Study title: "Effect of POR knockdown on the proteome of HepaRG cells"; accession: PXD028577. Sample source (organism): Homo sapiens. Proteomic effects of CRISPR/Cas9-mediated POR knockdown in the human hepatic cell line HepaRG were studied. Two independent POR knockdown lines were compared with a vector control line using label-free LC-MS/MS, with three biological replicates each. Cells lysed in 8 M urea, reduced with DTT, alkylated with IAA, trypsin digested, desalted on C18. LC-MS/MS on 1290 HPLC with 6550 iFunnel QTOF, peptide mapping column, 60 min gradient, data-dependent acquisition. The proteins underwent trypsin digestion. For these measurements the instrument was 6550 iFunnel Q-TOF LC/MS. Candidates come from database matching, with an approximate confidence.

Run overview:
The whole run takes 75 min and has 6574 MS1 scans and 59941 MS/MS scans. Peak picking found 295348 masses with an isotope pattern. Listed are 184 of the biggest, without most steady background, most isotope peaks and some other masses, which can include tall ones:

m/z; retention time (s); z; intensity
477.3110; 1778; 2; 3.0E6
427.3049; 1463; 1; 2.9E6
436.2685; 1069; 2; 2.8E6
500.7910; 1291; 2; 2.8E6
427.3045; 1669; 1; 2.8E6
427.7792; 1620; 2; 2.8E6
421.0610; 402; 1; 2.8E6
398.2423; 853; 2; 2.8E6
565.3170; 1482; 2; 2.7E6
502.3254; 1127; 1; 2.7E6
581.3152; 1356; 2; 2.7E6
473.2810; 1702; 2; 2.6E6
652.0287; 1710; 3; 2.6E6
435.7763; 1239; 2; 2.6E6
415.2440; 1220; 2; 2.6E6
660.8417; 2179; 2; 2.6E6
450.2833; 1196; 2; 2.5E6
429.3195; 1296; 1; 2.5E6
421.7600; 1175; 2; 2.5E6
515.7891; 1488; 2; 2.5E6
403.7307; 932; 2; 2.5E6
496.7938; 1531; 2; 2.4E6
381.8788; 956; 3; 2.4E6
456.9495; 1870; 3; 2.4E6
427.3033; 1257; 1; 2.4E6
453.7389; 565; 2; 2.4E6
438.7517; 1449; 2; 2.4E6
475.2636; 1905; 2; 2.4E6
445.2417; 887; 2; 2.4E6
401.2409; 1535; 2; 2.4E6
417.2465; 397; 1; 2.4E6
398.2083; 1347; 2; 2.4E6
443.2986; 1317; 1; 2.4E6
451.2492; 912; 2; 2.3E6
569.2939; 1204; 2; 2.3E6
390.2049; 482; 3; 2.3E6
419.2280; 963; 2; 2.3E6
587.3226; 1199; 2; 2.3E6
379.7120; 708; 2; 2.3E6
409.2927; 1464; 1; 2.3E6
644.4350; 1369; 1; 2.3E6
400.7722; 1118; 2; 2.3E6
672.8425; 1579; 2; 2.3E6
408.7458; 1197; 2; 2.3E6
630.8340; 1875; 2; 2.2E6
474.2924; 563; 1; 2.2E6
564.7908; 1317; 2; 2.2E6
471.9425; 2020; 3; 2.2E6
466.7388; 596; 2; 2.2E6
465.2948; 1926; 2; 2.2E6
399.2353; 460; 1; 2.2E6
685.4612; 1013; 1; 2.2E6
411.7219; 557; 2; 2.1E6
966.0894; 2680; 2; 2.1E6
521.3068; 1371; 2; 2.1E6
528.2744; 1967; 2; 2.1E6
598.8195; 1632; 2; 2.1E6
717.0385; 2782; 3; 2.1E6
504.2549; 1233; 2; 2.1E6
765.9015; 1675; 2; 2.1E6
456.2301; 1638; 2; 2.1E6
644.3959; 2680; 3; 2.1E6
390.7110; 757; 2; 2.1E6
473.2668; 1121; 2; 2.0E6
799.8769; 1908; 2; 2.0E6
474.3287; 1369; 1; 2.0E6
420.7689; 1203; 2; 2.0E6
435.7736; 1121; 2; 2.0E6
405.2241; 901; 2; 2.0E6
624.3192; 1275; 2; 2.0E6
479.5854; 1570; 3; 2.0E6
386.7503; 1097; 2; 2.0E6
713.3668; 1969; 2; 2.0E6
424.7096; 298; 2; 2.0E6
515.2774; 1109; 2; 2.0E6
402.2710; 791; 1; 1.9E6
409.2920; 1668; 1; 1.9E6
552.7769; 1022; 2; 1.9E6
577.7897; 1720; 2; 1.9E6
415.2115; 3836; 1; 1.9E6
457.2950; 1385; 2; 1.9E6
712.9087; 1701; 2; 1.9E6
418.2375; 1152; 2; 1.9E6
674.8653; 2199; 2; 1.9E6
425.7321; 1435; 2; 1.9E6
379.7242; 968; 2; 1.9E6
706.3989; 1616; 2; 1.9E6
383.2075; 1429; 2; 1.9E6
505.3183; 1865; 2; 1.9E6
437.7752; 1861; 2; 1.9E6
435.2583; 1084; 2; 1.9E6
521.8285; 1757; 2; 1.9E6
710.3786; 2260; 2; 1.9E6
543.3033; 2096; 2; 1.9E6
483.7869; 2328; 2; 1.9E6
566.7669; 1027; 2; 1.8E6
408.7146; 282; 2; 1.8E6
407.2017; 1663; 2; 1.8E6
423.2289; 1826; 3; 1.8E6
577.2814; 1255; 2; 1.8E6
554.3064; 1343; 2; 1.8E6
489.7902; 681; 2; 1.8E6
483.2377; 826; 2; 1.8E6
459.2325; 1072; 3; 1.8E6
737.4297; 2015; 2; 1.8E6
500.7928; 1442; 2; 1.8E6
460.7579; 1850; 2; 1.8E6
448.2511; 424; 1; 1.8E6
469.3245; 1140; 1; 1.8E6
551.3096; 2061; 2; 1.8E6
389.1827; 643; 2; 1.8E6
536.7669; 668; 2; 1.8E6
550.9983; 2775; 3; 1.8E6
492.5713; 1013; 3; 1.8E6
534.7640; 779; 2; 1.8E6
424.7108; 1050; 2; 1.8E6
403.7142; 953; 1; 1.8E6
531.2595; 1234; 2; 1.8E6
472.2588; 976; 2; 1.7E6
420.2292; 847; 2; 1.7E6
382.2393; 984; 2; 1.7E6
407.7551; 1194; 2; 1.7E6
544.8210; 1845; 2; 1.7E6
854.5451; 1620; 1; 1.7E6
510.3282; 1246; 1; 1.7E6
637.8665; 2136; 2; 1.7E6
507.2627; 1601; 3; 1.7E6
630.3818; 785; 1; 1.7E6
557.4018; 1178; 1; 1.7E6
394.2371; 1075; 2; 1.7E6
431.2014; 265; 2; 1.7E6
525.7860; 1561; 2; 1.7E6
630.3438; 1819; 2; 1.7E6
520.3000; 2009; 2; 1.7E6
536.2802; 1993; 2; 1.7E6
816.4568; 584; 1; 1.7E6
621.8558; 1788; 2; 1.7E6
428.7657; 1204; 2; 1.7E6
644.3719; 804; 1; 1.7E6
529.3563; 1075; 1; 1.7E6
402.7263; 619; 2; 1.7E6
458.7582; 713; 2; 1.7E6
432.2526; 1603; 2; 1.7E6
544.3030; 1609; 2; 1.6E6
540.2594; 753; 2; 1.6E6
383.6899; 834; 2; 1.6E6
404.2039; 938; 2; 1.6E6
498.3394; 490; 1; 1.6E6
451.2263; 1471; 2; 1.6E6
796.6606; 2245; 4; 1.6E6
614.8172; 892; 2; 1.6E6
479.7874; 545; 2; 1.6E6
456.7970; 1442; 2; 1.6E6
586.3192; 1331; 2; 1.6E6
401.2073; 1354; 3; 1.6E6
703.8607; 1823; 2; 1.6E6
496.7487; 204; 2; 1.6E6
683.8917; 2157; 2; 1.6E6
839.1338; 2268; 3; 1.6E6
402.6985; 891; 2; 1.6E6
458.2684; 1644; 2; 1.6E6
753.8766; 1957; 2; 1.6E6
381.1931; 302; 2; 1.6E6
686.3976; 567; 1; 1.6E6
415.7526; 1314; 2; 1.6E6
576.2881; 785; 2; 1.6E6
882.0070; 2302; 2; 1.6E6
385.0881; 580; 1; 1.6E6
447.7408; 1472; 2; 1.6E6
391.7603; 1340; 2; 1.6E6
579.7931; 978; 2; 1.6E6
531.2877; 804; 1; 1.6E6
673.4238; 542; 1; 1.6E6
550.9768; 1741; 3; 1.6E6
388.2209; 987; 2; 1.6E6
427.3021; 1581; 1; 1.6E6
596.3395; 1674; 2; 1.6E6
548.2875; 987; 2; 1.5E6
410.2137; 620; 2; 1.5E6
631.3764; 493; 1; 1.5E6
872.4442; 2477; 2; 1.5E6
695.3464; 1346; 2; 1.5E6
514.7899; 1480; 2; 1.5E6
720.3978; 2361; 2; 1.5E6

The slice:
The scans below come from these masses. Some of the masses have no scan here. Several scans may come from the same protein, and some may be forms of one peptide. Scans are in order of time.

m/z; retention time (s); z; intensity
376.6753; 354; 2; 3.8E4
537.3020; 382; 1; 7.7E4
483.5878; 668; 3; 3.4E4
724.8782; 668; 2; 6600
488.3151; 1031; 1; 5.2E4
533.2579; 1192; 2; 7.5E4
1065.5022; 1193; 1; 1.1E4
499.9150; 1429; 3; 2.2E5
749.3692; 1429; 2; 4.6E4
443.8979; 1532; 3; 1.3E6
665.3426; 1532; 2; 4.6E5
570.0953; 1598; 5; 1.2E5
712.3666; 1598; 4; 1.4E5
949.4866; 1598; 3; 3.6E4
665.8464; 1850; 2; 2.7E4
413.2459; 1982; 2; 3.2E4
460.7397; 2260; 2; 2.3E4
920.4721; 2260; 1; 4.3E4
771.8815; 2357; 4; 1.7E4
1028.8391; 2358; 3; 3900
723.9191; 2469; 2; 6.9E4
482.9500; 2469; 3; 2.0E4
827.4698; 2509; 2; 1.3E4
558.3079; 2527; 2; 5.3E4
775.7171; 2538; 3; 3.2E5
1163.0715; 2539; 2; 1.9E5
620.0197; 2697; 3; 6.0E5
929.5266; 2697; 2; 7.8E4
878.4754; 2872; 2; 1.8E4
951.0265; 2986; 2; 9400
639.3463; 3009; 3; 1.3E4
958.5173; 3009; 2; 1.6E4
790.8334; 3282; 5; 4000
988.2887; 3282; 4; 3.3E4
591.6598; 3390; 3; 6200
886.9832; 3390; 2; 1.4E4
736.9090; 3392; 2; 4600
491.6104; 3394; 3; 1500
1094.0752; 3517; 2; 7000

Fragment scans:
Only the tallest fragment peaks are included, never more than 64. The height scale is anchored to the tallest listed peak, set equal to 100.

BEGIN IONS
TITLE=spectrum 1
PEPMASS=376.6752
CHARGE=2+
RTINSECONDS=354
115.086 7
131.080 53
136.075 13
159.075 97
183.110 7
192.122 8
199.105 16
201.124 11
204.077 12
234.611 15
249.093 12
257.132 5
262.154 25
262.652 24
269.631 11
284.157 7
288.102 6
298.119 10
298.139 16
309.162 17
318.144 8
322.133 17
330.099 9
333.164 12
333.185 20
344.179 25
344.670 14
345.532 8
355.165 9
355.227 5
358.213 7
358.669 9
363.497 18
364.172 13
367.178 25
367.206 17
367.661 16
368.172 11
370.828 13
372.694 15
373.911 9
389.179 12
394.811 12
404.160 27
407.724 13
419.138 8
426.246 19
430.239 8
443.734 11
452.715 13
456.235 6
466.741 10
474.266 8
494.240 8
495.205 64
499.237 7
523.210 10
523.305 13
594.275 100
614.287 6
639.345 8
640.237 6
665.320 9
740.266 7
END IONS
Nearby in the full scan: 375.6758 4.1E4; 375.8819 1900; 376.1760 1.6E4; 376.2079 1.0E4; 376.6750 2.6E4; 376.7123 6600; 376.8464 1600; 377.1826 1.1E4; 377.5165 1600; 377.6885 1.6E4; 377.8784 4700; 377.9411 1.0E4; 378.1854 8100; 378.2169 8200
Call: SAVMGC[+57.0215]K
Certainty: 85%
From: All-trans-retinol dehydrogenase [NAD(+)] ADH1B (ADH1B, P00325) (or a close relative)
Peak identities: 364.172 (y3) | 495.205 (y4) | 594.275 (y5) | 665.320 (y6) | 333.164 (y6 2+) | 159.075 (b2) | 389.179 (b4) | 131.080 (a2)

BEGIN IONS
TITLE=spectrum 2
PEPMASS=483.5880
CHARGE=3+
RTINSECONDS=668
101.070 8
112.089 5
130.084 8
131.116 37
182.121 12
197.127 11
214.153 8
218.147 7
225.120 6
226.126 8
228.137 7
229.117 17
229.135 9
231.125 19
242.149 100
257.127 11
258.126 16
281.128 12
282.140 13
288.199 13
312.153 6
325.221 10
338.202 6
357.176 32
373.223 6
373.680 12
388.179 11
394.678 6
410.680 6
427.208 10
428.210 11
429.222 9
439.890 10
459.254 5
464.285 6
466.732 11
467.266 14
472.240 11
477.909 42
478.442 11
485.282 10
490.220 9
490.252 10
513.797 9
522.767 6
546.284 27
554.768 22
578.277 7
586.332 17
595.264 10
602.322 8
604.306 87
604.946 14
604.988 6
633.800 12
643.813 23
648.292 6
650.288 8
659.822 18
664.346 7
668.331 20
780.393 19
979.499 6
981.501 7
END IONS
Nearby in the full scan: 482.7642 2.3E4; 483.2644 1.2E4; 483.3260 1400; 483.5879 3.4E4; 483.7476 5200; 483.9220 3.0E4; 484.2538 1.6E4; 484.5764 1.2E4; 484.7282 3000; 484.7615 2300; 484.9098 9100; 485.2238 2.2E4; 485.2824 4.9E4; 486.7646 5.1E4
Call: LQVEQAPHSSPGAK
Certainty: 99%
From: Guanosine-3',5'-bis(diphosphate) 3'-pyrophosphohydrolase MESH1 (HDDC3, Q8N4P3)
Peak identities: 218.147 (y2) | 459.254 (y5) | 546.284 (y6) | 780.393 (y8) | 979.499 (y10) | 490.252 (y10 2+) | 554.768 (y11 2+) | 604.306 (y12 2+) | 668.331 (y13 2+) | 242.149 (b2) | 130.084 (y1-NH3) | 659.822 (y13-NH3 2+) | 225.120 (b2-NH3) | 214.153 (a2) | 477.909 (precursor-NH3 3+) | 229.117 (VE internal) | 357.176 (QVE internal) | 428.210 (VEQA internal) | 101.070 (immonium Q)

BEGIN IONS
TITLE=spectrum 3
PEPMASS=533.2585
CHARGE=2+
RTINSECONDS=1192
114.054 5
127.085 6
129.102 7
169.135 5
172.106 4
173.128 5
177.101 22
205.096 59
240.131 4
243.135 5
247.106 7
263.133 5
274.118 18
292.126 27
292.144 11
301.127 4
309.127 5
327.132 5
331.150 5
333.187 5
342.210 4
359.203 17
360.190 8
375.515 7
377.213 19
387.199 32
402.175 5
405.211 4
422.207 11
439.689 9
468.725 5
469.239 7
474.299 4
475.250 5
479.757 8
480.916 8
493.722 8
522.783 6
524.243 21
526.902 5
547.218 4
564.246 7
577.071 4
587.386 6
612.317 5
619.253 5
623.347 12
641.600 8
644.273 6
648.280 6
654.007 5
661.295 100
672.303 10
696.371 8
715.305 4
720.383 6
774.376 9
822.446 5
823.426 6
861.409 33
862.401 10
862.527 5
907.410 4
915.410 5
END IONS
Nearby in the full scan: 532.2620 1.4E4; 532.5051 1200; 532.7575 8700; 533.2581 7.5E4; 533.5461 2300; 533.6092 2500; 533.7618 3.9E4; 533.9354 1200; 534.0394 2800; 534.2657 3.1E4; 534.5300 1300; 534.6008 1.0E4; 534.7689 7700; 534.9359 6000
Call: GFSIPEC[+57.0215]QK
Certainty: 90%
From: Citrate synthase, mitochondrial (CS, O75390)
Peak identities: 564.246 (y4) | 661.295 (y5) | 331.150 (y5 2+) | 774.376 (y6) | 861.409 (y7) | 205.096 (b2) | 292.126 (b3) | 405.211 (b4) | 129.102 (y1-H2O) | 547.218 (y4-NH3) | 644.273 (y5-NH3) | 422.207 (y7-H2O 2+) | 274.118 (b3-H2O) | 387.199 (b4-H2O) | 177.101 (a2) | 377.213 (a4) | 524.243 (precursor-H2O 2+)

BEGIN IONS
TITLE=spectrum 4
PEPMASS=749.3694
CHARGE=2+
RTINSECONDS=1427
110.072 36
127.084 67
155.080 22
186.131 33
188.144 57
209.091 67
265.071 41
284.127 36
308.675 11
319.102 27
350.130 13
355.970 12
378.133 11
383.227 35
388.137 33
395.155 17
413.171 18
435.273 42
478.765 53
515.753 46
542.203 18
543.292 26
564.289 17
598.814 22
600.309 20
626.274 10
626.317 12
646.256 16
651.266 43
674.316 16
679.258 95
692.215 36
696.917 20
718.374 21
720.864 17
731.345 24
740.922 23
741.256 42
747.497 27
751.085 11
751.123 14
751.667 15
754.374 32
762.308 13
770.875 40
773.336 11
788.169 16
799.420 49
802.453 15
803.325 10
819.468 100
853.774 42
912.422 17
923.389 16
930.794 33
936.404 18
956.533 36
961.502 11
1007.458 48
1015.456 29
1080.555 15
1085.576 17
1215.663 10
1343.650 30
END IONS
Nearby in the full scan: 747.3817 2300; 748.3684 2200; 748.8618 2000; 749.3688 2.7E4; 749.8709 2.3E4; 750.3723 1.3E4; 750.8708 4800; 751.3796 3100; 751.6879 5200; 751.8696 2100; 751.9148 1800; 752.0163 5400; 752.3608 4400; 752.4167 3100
Call: GPEEEHPSVTLFR
Certainty: 99%
From: Aminoacylase-1 (ACY1, Q03154)
Peak identities: 435.273 (y3) | 819.468 (y7) | 956.533 (y8) | 478.765 (y8 2+) | 1085.576 (y9) | 543.292 (y9 2+) | 1343.650 (y11) | 720.864 (y12 2+) | 155.080 (b2) | 284.127 (b3) | 413.171 (b4) | 542.203 (b5) | 679.258 (b6) | 802.453 (y7-NH3) | 598.814 (y10-H2O 2+) | 395.155 (b4-H2O) | 127.084 (a2) | 388.137 (EEE internal) | 110.072 (immonium H)

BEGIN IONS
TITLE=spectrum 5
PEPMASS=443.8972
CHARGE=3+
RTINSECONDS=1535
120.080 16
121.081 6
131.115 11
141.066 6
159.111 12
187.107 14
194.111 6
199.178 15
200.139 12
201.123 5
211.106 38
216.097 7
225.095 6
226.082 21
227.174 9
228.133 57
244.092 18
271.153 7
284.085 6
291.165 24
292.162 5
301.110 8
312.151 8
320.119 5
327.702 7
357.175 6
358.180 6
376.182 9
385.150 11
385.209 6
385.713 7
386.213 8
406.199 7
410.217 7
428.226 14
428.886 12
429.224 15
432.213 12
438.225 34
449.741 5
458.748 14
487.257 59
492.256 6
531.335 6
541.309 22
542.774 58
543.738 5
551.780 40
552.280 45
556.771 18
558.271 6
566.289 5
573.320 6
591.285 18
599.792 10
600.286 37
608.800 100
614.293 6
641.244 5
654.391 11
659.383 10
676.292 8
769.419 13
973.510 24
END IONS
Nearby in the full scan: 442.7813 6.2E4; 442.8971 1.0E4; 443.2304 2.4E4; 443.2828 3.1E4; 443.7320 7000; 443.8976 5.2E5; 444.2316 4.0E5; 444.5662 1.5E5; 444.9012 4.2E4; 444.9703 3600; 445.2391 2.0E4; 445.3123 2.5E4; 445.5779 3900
Call: INEGFDLLHSGK
Certainty: 99%
From: All-trans-retinol dehydrogenase [NAD(+)] ADH1B (ADH1B, P00325) (or a close relative)
Peak identities: 291.165 (y3) | 428.226 (y4) | 541.309 (y5) | 271.153 (y5 2+) | 654.391 (y6) | 327.702 (y6 2+) | 769.419 (y7) | 385.209 (y7 2+) | 458.748 (y8 2+) | 973.510 (y9) | 487.257 (y9 2+) | 551.780 (y10 2+) | 608.800 (y11 2+) | 406.199 (y11 3+) | 228.133 (b2) | 357.175 (b3) | 676.292 (b6) | 187.107 (y2-NH3) | 410.217 (y4-H2O) | 449.741 (y8-H2O 2+) | 542.774 (y10-H2O 2+) | 599.792 (y11-H2O 2+) | 600.286 (y11-NH3 2+) | 211.106 (b2-NH3) | 200.139 (a2) | 438.225 (precursor-NH3 3+) | 199.178 (LL-CO internal) | 216.097 (NE-CO internal) | 225.095 (HS internal) | 226.082 (NE-H2O internal) | 227.174 (LL internal) | 244.092 (NE internal) | 120.080 (immonium F) | 552.280 (y10 2+ isotope)

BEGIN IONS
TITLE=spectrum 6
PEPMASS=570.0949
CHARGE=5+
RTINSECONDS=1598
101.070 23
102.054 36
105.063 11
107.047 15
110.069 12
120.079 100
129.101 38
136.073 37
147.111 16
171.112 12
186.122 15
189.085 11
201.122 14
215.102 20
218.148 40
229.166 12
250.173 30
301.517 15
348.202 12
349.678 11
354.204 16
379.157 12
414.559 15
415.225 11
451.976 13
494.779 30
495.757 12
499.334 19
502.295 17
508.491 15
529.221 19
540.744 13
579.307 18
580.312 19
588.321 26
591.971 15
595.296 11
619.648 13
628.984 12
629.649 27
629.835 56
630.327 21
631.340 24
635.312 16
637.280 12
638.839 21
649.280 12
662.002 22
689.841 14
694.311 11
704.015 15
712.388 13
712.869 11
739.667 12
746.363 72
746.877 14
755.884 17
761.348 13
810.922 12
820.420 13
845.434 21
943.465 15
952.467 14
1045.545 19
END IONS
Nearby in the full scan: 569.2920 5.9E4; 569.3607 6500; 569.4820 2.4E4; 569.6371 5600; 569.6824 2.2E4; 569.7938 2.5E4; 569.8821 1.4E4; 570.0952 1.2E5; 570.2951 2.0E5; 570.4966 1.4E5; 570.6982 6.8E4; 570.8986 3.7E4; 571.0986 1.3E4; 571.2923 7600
Call: GKPIHHFLGTSTFSQYTVVDENAVAK
Certainty: 99%
From: All-trans-retinol dehydrogenase [NAD(+)] ADH1B (ADH1B, P00325)
Peak identities: 147.111 (y1) | 218.148 (y2) | 502.295 (y5) | 631.340 (y6) | 746.363 (y7) | 845.434 (y8) | 1045.545 (y10) | 186.122 (b2) | 588.321 (b11 2+) | 638.839 (b12 2+) | 712.388 (b13 2+) | 755.884 (b14 2+) | 820.420 (b22 3+) | 129.101 (y1-H2O) | 201.122 (y2-NH3) | 579.307 (b11-H2O 2+) | 629.835 (b12-H2O 2+) | 630.327 (b12-NH3 2+) | 746.877 (b14-H2O 2+) | 810.922 (b15-H2O 2+) | 943.465 (b17-NH3 2+) | 171.112 (LG internal) | 189.085 (TS internal) | 215.102 (VD internal) | 348.202 (PIH internal) | 379.157 (SQY internal) | 101.070 (immonium Q) | 102.054 (immonium E) | 110.069 (immonium H) | 120.079 (immonium F) | 136.073 (immonium Y)

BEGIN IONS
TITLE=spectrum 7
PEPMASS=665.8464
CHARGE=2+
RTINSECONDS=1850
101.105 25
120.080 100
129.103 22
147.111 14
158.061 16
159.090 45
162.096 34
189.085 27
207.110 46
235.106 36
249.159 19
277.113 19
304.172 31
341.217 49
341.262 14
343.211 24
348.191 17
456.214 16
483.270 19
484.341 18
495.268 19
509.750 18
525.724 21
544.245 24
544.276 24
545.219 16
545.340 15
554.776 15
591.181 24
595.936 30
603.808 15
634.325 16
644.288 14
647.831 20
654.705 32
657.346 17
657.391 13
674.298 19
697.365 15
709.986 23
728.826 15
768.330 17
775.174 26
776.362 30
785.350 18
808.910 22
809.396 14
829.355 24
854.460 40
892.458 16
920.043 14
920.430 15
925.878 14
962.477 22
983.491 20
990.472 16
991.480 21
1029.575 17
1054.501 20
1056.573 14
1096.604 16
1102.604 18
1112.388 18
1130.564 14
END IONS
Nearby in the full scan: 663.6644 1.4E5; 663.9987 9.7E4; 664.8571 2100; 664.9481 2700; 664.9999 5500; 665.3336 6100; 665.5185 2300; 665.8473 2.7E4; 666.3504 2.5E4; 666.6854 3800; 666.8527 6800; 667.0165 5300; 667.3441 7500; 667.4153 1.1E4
Call: FSIEDVEVAPPK
Certainty: 50%
From: All-trans-retinol dehydrogenase [NAD(+)] ADH1B (ADH1B, P00325), if the peptide is right
Peak identities: 147.111 (y1) | 341.217 (y3) | 854.460 (y8) | 983.491 (y9) | 235.106 (b2) | 348.191 (b3) | 990.472 (b9) | 129.103 (y1-H2O) | 207.110 (a2) | 962.477 (a9) | 120.080 (immonium F)

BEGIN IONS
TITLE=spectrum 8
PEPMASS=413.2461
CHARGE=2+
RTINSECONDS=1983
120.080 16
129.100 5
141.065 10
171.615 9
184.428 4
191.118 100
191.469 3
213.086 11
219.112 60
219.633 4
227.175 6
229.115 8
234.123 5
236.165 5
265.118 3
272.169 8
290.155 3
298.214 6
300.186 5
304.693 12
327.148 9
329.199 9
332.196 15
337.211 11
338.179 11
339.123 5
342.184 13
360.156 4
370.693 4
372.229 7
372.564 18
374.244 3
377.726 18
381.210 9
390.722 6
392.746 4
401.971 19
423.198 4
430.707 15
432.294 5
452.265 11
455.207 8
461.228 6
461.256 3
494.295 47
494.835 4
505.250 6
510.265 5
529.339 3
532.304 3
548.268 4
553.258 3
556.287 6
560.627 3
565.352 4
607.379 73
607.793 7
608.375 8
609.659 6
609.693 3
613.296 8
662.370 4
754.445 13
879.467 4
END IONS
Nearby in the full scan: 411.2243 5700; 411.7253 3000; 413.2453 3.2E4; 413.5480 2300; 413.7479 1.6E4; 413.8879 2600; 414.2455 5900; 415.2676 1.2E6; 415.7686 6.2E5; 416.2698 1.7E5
Call: AFIISFK
Certainty: 99%
From: Phosphopantothenate--cysteine ligase (PPCS, Q9HAB8)
Peak identities: 381.210 (y3) | 494.295 (y4) | 607.379 (y5) | 754.445 (y6) | 377.726 (y6 2+) | 219.112 (b2) | 332.196 (b3) | 532.304 (b5) | 129.100 (y1-H2O) | 191.118 (a2) | 227.175 (II internal) | 374.244 (FII internal) | 120.080 (immonium F)

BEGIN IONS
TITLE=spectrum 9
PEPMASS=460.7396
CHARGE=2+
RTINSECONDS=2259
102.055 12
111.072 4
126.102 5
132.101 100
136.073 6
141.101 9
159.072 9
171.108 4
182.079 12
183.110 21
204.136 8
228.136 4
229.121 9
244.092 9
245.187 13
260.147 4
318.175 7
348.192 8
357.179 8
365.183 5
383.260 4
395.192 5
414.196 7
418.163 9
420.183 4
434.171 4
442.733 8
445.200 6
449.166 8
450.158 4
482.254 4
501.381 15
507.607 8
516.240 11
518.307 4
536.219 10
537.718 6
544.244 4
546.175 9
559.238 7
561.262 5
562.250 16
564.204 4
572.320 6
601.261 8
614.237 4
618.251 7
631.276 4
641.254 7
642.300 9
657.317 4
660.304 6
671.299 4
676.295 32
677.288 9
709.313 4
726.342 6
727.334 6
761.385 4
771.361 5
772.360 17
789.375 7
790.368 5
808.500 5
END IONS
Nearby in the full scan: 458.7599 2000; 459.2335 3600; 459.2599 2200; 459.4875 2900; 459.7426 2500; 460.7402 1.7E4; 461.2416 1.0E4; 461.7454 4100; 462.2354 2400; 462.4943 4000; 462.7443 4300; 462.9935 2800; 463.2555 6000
Relative to scan 5, the neutral mass is about 409.21 Da lighter. The peaks in common include scan 5's b2, b3 and b6. Shifted by that mass: that scan's y5 to 132.101 (y1 here), y6 to 245.187 (y2 here).
Call: INEGFDLL
Certainty: 98%
From: All-trans-retinol dehydrogenase [NAD(+)] ADH1B (ADH1B, P00325) (or a close relative)
Peak identities: 132.101 (y1) | 245.187 (y2) | 228.136 (b2) | 357.179 (b3) | 414.196 (b4) | 561.262 (b5) | 676.295 (b6) | 789.375 (b7) | 790.368 (y7-NH3) | 544.244 (b5-NH3) | 771.361 (b7-H2O) | 772.360 (b7-NH3) | 761.385 (a7) | 449.166 (EGFD internal) | 102.055 (immonium E)

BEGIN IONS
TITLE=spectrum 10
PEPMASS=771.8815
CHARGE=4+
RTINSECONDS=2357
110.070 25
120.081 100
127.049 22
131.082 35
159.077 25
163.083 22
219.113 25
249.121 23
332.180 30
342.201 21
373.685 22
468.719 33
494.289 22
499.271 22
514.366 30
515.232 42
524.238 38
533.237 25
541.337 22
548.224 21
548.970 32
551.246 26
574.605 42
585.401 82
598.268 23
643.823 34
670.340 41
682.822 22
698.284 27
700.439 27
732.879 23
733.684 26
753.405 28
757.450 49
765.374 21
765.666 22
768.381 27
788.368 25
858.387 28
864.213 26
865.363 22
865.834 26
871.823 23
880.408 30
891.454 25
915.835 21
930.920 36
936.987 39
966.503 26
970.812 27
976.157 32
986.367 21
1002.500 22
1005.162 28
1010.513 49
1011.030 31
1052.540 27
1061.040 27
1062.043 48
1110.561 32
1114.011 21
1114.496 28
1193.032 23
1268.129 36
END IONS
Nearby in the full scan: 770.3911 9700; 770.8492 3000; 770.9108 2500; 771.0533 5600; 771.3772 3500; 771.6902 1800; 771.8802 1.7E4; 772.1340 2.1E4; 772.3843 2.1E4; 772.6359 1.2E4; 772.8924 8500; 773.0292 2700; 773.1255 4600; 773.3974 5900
Call: ASPGHTPGC[+57.0215]VTFVLNDHSMAFTGDALLIR
Certainty: 90%
From: Persulfide dioxygenase ETHE1, mitochondrial (ETHE1, O95571)
Peak identities: 514.366 (y4) | 585.401 (y5) | 700.439 (y6) | 757.450 (y7) | 936.987 (y17 2+) | 1010.513 (y18 2+) | 1061.040 (y19 2+) | 1110.561 (y20 2+) | 976.157 (y27 3+) | 1005.162 (y28 3+) | 159.077 (b2) | 551.246 (b6) | 865.363 (b9) | 533.237 (b11 2+) | 1114.011 (b21 2+) | 1193.032 (b23 2+) | 970.812 (b28 3+) | 494.289 (y9-H2O 2+) | 765.374 (y14-NH3 2+) | 1052.540 (y19-NH3 2+) | 524.238 (b11-H2O 2+) | 930.920 (b18-NH3 2+) | 131.082 (a2) | 219.113 (AF internal) | 249.121 (TF internal) | 110.070 (immonium H) | 120.081 (immonium F)

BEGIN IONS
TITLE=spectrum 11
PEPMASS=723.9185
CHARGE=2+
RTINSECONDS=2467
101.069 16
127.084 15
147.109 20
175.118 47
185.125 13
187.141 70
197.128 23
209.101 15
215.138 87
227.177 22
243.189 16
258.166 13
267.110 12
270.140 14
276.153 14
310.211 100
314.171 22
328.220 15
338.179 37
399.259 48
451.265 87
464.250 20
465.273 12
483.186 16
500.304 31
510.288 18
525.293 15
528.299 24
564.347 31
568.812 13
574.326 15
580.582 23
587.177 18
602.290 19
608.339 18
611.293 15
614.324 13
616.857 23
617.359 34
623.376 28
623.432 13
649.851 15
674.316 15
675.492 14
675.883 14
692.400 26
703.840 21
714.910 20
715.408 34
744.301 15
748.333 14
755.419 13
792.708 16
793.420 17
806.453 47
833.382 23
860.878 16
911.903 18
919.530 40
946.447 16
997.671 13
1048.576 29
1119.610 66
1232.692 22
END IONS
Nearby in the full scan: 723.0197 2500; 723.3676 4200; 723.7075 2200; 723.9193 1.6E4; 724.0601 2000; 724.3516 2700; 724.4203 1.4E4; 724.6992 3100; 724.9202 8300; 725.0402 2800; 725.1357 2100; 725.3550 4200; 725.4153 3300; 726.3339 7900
Call: LTLAELNQILYR
Certainty: 99%
From: Glycogen debranching enzyme (AGL, P35573)
Peak identities: 175.118 (y1) | 338.179 (y2) | 451.265 (y3) | 564.347 (y4) | 692.400 (y5) | 806.453 (y6) | 919.530 (y7) | 1048.576 (y8) | 1119.610 (y9) | 1232.692 (y10) | 616.857 (y10 2+) | 215.138 (b2) | 328.220 (b3) | 399.259 (b4) | 528.299 (b5) | 755.419 (b7) | 608.339 (y10-NH3 2+) | 197.128 (b2-H2O) | 310.211 (b3-H2O) | 510.288 (b5-H2O) | 623.376 (b6-H2O) | 187.141 (a2) | 500.304 (a5) | 714.910 (precursor-H2O 2+) | 715.408 (precursor-NH3 2+) | 314.171 (LAE internal) | 101.069 (immonium Q) | 617.359 (y10 2+ isotope)

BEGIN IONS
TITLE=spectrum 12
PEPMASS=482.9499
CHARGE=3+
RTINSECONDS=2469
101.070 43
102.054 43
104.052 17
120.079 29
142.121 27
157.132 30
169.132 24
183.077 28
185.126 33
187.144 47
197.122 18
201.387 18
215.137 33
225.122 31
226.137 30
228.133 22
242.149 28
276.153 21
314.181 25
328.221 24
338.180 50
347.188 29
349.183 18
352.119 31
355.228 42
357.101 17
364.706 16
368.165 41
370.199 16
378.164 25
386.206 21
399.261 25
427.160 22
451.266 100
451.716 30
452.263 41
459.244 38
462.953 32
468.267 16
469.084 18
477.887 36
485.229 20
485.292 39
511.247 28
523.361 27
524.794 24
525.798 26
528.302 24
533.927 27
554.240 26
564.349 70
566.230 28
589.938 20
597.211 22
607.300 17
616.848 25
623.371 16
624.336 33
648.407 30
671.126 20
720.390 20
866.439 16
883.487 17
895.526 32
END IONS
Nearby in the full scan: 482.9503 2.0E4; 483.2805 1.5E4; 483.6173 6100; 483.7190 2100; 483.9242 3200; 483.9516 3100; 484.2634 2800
The same neutral mass as scan 11, at another charge and at about the same time. Shared peaks include that scan's b2, b3, b4, b5, y2, y3, y4 and y10 2+.
Call: LTLAELNQILYR
Certainty: 99%
From: Glycogen debranching enzyme (AGL, P35573)
Peak identities: 338.180 (y2) | 451.266 (y3) | 226.137 (y3 2+) | 564.349 (y4) | 524.794 (y8 2+) | 616.848 (y10 2+) | 215.137 (b2) | 328.221 (b3) | 399.261 (b4) | 528.302 (b5) | 883.487 (b8) | 623.371 (b6-H2O) | 187.144 (a2) | 101.070 (immonium Q) | 102.054 (immonium E)

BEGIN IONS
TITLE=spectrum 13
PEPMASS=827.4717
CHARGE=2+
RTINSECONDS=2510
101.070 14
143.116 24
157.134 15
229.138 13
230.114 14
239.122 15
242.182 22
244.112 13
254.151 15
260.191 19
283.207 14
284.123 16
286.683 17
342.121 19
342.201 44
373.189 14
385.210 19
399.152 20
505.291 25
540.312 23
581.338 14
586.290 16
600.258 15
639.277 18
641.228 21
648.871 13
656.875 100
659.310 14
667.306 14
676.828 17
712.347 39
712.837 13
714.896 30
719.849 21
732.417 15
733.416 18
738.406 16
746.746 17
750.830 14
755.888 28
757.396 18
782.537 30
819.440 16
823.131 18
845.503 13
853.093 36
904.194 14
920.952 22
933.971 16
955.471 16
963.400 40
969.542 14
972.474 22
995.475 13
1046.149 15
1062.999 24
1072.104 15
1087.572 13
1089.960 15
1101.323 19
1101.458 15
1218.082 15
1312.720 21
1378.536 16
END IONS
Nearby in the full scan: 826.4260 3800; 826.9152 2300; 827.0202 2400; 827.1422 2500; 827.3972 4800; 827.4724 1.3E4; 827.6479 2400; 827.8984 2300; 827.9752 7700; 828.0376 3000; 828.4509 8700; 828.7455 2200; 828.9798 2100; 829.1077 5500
Call: ILDPEGLALGAVIASSK
Certainty: 90%
From: pre-rRNA 2'-O-ribose RNA methyltransferase FTSJ3 (FTSJ3, Q8IY81)
Peak identities: 505.291 (y5) | 732.417 (y8) | 845.503 (y9) | 1312.720 (y14) | 656.875 (y14 2+) | 342.201 (b3) | 738.406 (b7)

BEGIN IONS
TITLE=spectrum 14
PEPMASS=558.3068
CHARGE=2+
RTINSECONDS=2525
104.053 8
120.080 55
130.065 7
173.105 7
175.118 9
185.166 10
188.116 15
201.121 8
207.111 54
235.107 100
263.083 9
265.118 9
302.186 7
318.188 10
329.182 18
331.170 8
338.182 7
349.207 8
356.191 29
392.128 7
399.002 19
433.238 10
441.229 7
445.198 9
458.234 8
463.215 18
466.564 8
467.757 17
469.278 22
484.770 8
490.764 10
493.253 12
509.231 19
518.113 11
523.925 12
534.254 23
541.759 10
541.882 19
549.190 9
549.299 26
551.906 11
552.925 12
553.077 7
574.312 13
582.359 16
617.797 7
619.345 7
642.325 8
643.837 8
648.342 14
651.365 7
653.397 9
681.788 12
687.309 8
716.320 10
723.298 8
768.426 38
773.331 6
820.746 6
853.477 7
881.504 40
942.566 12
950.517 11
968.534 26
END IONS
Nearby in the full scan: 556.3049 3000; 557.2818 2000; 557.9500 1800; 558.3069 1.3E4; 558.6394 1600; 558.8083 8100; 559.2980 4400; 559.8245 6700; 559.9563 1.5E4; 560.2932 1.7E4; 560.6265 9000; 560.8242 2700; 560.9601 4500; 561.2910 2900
Call: FSLDALITHV
Certainty: 99%
From: All-trans-retinol dehydrogenase [NAD(+)] ADH1B (ADH1B, P00325) (or a close relative)
Peak identities: 356.191 (y3) | 469.278 (y4) | 582.359 (y5) | 653.397 (y6) | 768.426 (y7) | 881.504 (y8) | 968.534 (y9) | 484.770 (y9 2+) | 235.107 (b2) | 463.215 (b4) | 534.254 (b5) | 338.182 (y3-H2O) | 950.517 (y9-H2O) | 490.764 (b9-H2O 2+) | 207.111 (a2) | 549.299 (precursor-H2O 2+) | 201.121 (SL internal) | 120.080 (immonium F)

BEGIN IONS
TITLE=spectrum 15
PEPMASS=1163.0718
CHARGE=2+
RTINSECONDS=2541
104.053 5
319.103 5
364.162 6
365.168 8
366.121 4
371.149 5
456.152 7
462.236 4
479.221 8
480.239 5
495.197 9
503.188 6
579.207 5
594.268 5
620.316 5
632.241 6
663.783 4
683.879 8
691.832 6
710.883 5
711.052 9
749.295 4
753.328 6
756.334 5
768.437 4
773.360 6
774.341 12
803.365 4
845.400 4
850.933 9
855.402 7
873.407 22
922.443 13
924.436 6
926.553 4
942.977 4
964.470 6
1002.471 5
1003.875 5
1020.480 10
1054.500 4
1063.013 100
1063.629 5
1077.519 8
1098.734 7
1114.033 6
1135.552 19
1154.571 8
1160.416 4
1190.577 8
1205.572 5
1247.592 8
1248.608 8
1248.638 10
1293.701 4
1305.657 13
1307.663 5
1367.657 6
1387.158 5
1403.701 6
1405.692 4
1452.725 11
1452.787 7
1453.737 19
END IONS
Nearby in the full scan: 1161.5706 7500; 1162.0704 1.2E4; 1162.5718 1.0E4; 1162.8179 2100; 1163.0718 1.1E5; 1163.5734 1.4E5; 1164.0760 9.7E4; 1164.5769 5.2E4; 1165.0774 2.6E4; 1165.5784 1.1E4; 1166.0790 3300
Relative to scan 1, the neutral mass is about 1572.79 Da heavier. Recurring here: that scan's y3, y4 and y5.
Call: VTPGSTC[+57.0215]AVFGLGGVGLSAVMGC[+57.0215]K
Certainty: 90%
From: All-trans-retinol dehydrogenase [NAD(+)] ADH1B (ADH1B, P00325) (or a close relative)
Peak identities: 364.162 (y3) | 495.197 (y4) | 594.268 (y5) | 922.443 (y9) | 1135.552 (y12) | 1248.638 (y13) | 1305.657 (y14) | 1452.725 (y15) | 1063.013 (y22 2+) | 774.341 (b8) | 873.407 (b9) | 1020.480 (b10) | 1190.577 (b12) | 1247.592 (b13) | 1403.701 (b15) | 1054.500 (y22-NH3 2+) | 756.334 (b8-H2O) | 855.402 (b9-H2O) | 1002.471 (b10-H2O) | 1154.571 (precursor-NH3 2+) | 503.188 (PGSTC[+57.0215] internal) | 104.053 (immonium M) | 1453.737 (y15 isotope)

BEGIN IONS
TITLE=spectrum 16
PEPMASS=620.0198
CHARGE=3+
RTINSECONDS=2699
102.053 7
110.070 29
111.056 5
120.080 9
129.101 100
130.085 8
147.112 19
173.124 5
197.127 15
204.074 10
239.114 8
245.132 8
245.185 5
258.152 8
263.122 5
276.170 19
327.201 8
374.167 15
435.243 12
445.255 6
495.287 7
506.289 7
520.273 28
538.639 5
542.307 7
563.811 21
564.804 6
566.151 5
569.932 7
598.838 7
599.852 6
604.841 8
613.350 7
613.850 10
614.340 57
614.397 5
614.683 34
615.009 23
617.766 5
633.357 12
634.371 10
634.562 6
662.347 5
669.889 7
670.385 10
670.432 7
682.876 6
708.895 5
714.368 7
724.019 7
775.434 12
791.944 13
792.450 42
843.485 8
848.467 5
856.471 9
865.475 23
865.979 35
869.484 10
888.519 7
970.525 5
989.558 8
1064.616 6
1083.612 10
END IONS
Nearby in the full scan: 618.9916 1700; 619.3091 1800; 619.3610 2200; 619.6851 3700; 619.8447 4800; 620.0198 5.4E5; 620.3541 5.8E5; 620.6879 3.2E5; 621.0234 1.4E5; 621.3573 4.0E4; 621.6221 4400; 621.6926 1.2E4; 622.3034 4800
Call: KFSLDALITHVLPFEK
Certainty: 99%
From: All-trans-retinol dehydrogenase [NAD(+)] ADH1B (ADH1B, P00325) (or a close relative)
Peak identities: 147.112 (y1) | 520.273 (y4) | 633.357 (y5) | 869.484 (y7) | 435.243 (y7 2+) | 970.525 (y8) | 1083.612 (y9) | 542.307 (y9 2+) | 634.371 (y11 2+) | 865.475 (y15 2+) | 276.170 (b2) | 662.347 (b6) | 775.434 (b7) | 888.519 (b8) | 989.558 (b9) | 495.287 (b9 2+) | 563.811 (b10 2+) | 613.350 (b11 2+) | 669.889 (b12 2+) | 791.944 (b14 2+) | 856.471 (b15 2+) | 129.101 (y1-H2O) | 130.085 (y1-NH3) | 682.876 (y12-H2O 2+) | 604.841 (b11-NH3 2+) | 614.340 (precursor-NH3 3+) | 239.114 (TH internal) | 374.167 (PFE internal) | 102.053 (immonium E) | 110.070 (immonium H) | 120.080 (immonium F) | 613.850 (b11 2+ isotope) | 670.385 (b12 2+ isotope) | 865.979 (y15 2+ isotope)

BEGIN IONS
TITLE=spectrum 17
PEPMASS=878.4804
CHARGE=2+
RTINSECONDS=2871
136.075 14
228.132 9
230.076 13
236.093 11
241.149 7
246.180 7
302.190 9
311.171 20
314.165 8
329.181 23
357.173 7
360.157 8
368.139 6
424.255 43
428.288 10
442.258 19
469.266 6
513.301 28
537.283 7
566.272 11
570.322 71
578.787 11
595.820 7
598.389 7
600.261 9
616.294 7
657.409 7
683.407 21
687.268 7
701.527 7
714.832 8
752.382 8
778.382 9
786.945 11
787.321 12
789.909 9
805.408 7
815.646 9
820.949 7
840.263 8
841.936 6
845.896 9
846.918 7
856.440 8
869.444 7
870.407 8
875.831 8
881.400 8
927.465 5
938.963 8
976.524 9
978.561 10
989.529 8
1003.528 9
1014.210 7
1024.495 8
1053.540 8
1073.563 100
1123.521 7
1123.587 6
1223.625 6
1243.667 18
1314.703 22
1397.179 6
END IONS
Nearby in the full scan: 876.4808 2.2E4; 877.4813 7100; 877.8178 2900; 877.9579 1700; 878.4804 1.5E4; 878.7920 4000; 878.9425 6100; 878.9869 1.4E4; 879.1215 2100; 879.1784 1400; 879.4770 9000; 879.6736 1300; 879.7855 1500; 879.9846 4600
Call: [+43.0058]-AITIAGIPQSIIEC[+57.0215]VK
Certainty: 90%
From: Poly(rC)-binding protein 2 (PCBP2, Q15366)
Peak identities: 246.180 (y2) | 1073.563 (y9) | 537.283 (y9 2+) | 1243.667 (y11) | 1314.703 (y12) | 228.132 (b2) | 329.181 (b3) | 513.301 (b5) | 570.322 (b6) | 683.407 (b7) | 311.171 (b3-H2O) | 424.255 (b4-H2O)

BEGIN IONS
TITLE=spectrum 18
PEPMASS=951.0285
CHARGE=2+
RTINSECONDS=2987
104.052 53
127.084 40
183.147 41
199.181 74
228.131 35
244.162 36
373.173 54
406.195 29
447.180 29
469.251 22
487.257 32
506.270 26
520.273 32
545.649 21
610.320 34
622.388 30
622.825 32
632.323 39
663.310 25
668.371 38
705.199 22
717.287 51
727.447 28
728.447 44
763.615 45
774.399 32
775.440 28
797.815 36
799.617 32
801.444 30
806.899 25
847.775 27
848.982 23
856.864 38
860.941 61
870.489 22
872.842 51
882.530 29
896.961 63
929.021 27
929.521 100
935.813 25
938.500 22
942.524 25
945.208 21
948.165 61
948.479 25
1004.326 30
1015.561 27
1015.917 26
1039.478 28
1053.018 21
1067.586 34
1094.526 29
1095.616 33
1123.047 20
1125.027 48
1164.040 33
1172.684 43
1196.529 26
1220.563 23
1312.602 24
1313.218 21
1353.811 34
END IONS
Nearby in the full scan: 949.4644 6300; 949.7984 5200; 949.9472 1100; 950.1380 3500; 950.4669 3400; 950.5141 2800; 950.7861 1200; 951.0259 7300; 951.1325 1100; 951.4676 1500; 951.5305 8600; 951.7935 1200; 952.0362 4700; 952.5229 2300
Call: KFSLDALITHVLPFEK[+43.0058]
Certainty: 30%
Also possible: LASMLETLRERQGGLAR, probability 20%; K[+43.0058]FSLDALITHVLPFEK, probability 5%
From: All-trans-retinol dehydrogenase [NAD(+)] ADH1B (ADH1B, P00325) (or a close relative), if the peptide is right
Peak identities for the first candidate: 775.440 (b7) | 942.524 (precursor-NH3 2+)

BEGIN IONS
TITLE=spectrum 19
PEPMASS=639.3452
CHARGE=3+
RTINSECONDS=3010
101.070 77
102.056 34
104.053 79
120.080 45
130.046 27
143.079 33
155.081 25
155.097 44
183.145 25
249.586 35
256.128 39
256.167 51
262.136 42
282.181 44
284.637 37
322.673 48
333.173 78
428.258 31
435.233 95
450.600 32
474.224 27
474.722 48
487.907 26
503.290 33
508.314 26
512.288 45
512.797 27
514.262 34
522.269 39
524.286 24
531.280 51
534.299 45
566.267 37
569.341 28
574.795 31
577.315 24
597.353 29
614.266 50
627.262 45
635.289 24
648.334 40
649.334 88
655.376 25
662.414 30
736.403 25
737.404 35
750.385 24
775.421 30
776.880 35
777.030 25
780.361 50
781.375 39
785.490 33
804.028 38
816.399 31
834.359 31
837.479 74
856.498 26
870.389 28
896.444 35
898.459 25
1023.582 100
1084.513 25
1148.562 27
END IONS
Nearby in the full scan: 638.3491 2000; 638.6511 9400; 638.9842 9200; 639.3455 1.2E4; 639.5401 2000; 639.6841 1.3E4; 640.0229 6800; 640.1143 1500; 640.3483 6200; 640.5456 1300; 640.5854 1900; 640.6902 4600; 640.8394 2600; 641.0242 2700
Call: FPSLPILSPALMDVPYR
Certainty: 90%
From: Glycogen debranching enzyme (AGL, P35573)
Peak identities: 435.233 (y3) | 534.299 (y4) | 649.334 (y5) | 780.361 (y6) | 531.280 (y9 2+) | 1148.562 (y10) | 574.795 (y10 2+) | 736.403 (y13 2+) | 655.376 (b6) | 1023.582 (b10) | 522.269 (y9-H2O 2+) | 566.267 (y10-NH3 2+) | 524.286 (b5-H2O) | 837.479 (b8-H2O) | 256.128 (SPA internal) | 282.181 (PAL internal) | 508.314 (PSLPI internal) | 104.053 (immonium M) | 120.080 (immonium F)

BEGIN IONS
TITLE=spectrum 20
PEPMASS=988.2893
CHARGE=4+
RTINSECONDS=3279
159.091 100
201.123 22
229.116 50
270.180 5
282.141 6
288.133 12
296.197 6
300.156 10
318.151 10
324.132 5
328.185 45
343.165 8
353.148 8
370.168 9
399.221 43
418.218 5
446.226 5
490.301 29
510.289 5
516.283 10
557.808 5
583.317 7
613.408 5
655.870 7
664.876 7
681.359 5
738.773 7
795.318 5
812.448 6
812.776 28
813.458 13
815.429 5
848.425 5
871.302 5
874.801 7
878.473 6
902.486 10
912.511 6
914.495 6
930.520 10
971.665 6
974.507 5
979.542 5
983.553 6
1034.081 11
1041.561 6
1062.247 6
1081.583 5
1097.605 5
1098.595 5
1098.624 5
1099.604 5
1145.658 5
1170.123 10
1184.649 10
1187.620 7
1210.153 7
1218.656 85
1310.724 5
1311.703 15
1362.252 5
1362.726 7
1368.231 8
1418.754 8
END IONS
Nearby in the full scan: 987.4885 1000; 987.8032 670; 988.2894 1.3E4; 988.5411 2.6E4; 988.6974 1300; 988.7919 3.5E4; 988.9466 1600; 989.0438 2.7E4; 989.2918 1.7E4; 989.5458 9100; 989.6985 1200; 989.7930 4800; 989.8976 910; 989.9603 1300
Call: VEVAPGYVVTVLTWPGTNPTLSSILLNSHTDVVPVFK
Certainty: 90%
From: Aminoacylase-1 (ACY1, Q03154)
Peak identities: 490.301 (y4) | 1041.561 (y9) | 878.473 (y16 2+) | 1034.081 (y19 2+) | 1170.123 (y22 2+) | 1218.656 (y23 2+) | 812.776 (y23 3+) | 1311.703 (y24 2+) | 874.801 (y24 3+) | 1418.754 (y26 2+) | 1184.649 (y33 3+) | 229.116 (b2) | 328.185 (b3) | 399.221 (b4) | 815.429 (b8) | 914.495 (b9) | 1210.153 (y23-NH3 2+) | 1310.724 (b13-H2O) | 201.123 (a2) | 288.133 (TW internal) | 296.197 (VVP internal) | 300.156 (EVA internal) | 370.168 (PGTN internal) | 516.283 (PGYVV internal) | 159.091 (immonium W)

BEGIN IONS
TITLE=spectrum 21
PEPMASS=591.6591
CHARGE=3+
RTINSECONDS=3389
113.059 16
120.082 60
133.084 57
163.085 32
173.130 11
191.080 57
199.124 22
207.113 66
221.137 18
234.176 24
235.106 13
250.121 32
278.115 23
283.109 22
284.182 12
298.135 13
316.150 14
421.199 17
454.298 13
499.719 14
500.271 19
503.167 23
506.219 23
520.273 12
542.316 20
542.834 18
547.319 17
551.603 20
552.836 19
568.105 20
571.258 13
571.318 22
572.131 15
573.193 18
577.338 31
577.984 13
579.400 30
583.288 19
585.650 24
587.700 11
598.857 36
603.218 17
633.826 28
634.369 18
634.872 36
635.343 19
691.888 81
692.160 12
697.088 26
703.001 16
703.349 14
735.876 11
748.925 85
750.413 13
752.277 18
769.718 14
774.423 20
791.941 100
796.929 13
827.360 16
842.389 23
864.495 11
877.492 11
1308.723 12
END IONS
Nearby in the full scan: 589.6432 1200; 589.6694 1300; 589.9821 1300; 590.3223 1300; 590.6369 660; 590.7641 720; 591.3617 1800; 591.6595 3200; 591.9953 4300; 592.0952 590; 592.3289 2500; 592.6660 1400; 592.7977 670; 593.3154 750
Against scan 16, the neutral mass is about 85.08 Da lighter. Shared peaks include scan 16's y4, y9 2+ and y11 2+.
Call: [+43.0058]-FSLDALITHVLPFEK
Certainty: 90%
From: All-trans-retinol dehydrogenase [NAD(+)] ADH1B (ADH1B, P00325) (or a close relative)
Peak identities: 520.273 (y4) | 542.316 (y9 2+) | 598.857 (y10 2+) | 634.369 (y11 2+) | 691.888 (y12 2+) | 791.941 (y14 2+) | 191.080 (b1) | 278.115 (b2) | 506.219 (b4) | 163.085 (a1) | 250.121 (a2) | 585.650 (precursor-H2O 3+) | 316.150 (SLD internal) | 120.082 (immonium F)

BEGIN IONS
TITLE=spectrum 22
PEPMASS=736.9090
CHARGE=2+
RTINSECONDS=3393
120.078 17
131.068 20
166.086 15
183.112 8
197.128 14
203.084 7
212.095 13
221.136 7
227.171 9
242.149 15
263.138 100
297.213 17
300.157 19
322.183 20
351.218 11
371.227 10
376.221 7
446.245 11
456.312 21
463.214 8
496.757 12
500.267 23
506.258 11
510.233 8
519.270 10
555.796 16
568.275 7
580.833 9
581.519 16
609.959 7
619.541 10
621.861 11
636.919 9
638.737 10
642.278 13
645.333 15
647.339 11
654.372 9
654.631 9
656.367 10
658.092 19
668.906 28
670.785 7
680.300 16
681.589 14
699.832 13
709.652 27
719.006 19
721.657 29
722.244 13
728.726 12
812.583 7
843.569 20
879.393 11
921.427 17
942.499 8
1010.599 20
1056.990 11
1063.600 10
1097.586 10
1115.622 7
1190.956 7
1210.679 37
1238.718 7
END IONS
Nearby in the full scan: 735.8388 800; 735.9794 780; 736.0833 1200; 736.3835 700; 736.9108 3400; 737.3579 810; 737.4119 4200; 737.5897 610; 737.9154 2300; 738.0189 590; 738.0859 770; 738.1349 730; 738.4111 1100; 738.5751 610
Against scan 14, the neutral mass is about 357.20 Da heavier. Recurring here: scan 14's b4. Shifted by that mass: scan 14's y6 to 1010.599 (y9 here), y8 to 1238.718 (y11 here).
Call: FSLDALITHVLPF
Certainty: 99%
From: All-trans-retinol dehydrogenase [NAD(+)] ADH1B (ADH1B, P00325) (or a close relative)
Peak identities: 166.086 (y1) | 263.138 (y2) | 376.221 (y3) | 1010.599 (y9) | 1238.718 (y11) | 463.214 (b4) | 647.339 (b6) | 1097.586 (b10) | 1210.679 (b11) | 654.372 (b12 2+) | 300.157 (LDA internal) | 120.078 (immonium F)

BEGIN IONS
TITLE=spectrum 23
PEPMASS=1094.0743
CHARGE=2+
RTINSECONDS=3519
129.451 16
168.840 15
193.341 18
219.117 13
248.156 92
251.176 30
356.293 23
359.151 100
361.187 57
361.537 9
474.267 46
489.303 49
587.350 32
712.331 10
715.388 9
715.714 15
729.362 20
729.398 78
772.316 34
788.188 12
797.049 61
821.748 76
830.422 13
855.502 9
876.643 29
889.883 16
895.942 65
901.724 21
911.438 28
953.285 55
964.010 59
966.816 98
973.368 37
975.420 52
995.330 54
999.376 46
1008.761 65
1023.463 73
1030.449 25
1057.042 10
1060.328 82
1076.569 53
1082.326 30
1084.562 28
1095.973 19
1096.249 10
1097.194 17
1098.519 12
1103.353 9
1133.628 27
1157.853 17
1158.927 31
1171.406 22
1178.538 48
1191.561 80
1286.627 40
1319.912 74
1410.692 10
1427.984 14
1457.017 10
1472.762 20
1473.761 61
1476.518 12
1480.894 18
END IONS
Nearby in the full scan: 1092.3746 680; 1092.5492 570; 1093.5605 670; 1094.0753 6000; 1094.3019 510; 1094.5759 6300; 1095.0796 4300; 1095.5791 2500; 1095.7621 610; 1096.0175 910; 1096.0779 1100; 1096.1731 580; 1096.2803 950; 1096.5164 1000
Call: [+43.0058]-AFVILASQFLSHDPEQLTK
Certainty: 35%
From: Acyl-coenzyme A synthetase ACSM2B, mitochondrial (ACSM2B, Q68CK6), if the peptide is right
Peak identities: 248.156 (y2) | 489.303 (y4) | 715.388 (y6) | 830.422 (y7) | 361.187 (b3) | 474.267 (b4) | 587.350 (b5) | 1133.628 (b10) | 1472.762 (b13)

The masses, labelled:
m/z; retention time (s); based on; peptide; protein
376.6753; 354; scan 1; SAVMGC[+57.0215]K; ADH1B (or a close relative)
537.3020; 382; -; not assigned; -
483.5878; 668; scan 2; LQVEQAPHSSPGAK; HDDC3
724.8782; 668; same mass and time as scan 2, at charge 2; LQVEQAPHSSPGAK; HDDC3
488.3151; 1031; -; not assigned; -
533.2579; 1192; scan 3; GFSIPEC[+57.0215]QK; CS
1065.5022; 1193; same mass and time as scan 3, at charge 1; GFSIPEC[+57.0215]QK; CS
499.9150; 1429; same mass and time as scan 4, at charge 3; GPEEEHPSVTLFR; ACY1
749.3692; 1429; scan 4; GPEEEHPSVTLFR; ACY1
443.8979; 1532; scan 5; INEGFDLLHSGK; ADH1B (or a close relative)
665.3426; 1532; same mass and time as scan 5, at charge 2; INEGFDLLHSGK; ADH1B (or a close relative)
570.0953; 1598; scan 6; GKPIHHFLGTSTFSQYTVVDENAVAK; ADH1B
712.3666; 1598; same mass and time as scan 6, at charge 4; GKPIHHFLGTSTFSQYTVVDENAVAK; ADH1B
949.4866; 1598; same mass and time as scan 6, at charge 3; GKPIHHFLGTSTFSQYTVVDENAVAK; ADH1B
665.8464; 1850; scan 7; FSIEDVEVAPPK (uncertain); ADH1B, if the peptide is right
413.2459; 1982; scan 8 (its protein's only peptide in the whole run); AFIISFK; PPCS (rests on one peptide)
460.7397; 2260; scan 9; INEGFDLL; ADH1B (or a close relative)
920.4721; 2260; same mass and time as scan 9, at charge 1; INEGFDLL; ADH1B (or a close relative)
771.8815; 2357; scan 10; ASPGHTPGC[+57.0215]VTFVLNDHSMAFTGDALLIR; ETHE1
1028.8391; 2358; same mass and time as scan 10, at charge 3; ASPGHTPGC[+57.0215]VTFVLNDHSMAFTGDALLIR; ETHE1
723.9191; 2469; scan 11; LTLAELNQILYR; AGL
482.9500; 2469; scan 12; LTLAELNQILYR; AGL
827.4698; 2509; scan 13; ILDPEGLALGAVIASSK; FTSJ3
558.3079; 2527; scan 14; FSLDALITHV; ADH1B (or a close relative)
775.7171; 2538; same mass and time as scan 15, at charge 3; VTPGSTC[+57.0215]AVFGLGGVGLSAVMGC[+57.0215]K; ADH1B (or a close relative)
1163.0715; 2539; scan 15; VTPGSTC[+57.0215]AVFGLGGVGLSAVMGC[+57.0215]K; ADH1B (or a close relative)
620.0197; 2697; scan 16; KFSLDALITHVLPFEK; ADH1B (or a close relative)
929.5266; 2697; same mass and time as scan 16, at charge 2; KFSLDALITHVLPFEK; ADH1B (or a close relative)
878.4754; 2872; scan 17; [+43.0058]-AITIAGIPQSIIEC[+57.0215]VK; PCBP2
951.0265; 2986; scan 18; KFSLDALITHVLPFEK[+43.0058] (only a guess); ADH1B (or a close relative), if the peptide is right
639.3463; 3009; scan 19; FPSLPILSPALMDVPYR; AGL
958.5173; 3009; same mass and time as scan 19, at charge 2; FPSLPILSPALMDVPYR; AGL
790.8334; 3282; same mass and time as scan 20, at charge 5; VEVAPGYVVTVLTWPGTNPTLSSILLNSHTDVVPVFK; ACY1
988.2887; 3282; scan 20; VEVAPGYVVTVLTWPGTNPTLSSILLNSHTDVVPVFK; ACY1
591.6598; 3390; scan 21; [+43.0058]-FSLDALITHVLPFEK; ADH1B (or a close relative)
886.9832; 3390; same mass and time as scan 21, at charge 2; [+43.0058]-FSLDALITHVLPFEK; ADH1B (or a close relative)
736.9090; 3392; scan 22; FSLDALITHVLPF; ADH1B (or a close relative)
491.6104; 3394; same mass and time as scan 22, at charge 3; FSLDALITHVLPF; ADH1B (or a close relative)
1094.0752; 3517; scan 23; [+43.0058]-AFVILASQFLSHDPEQLTK (only a guess); ACSM2B, if the peptide is right

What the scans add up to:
- Scans 1, 5, 6, 9, 14, 15, 16, 21 and 22: 9 peptides of All-trans-retinol dehydrogenase [NAD(+)] ADH1B (ADH1B, P00325). These scans cover residues 135-160, 190-213 and 340-367 of its 375 residues. 8 of the peptides could also come from a close relative. Scans 7 and 18 may belong here too.
- Scans 4 and 20: 2 peptides of Aminoacylase-1 (ACY1, Q03154). These scans cover residues 5-17 and 52-88 of its 408 residues.
- Scans 11, 12 and 19: 2 peptides of Glycogen debranching enzyme (AGL, P35573). These scans cover residues 899-910 and 1053-1069 of its 1532 residues.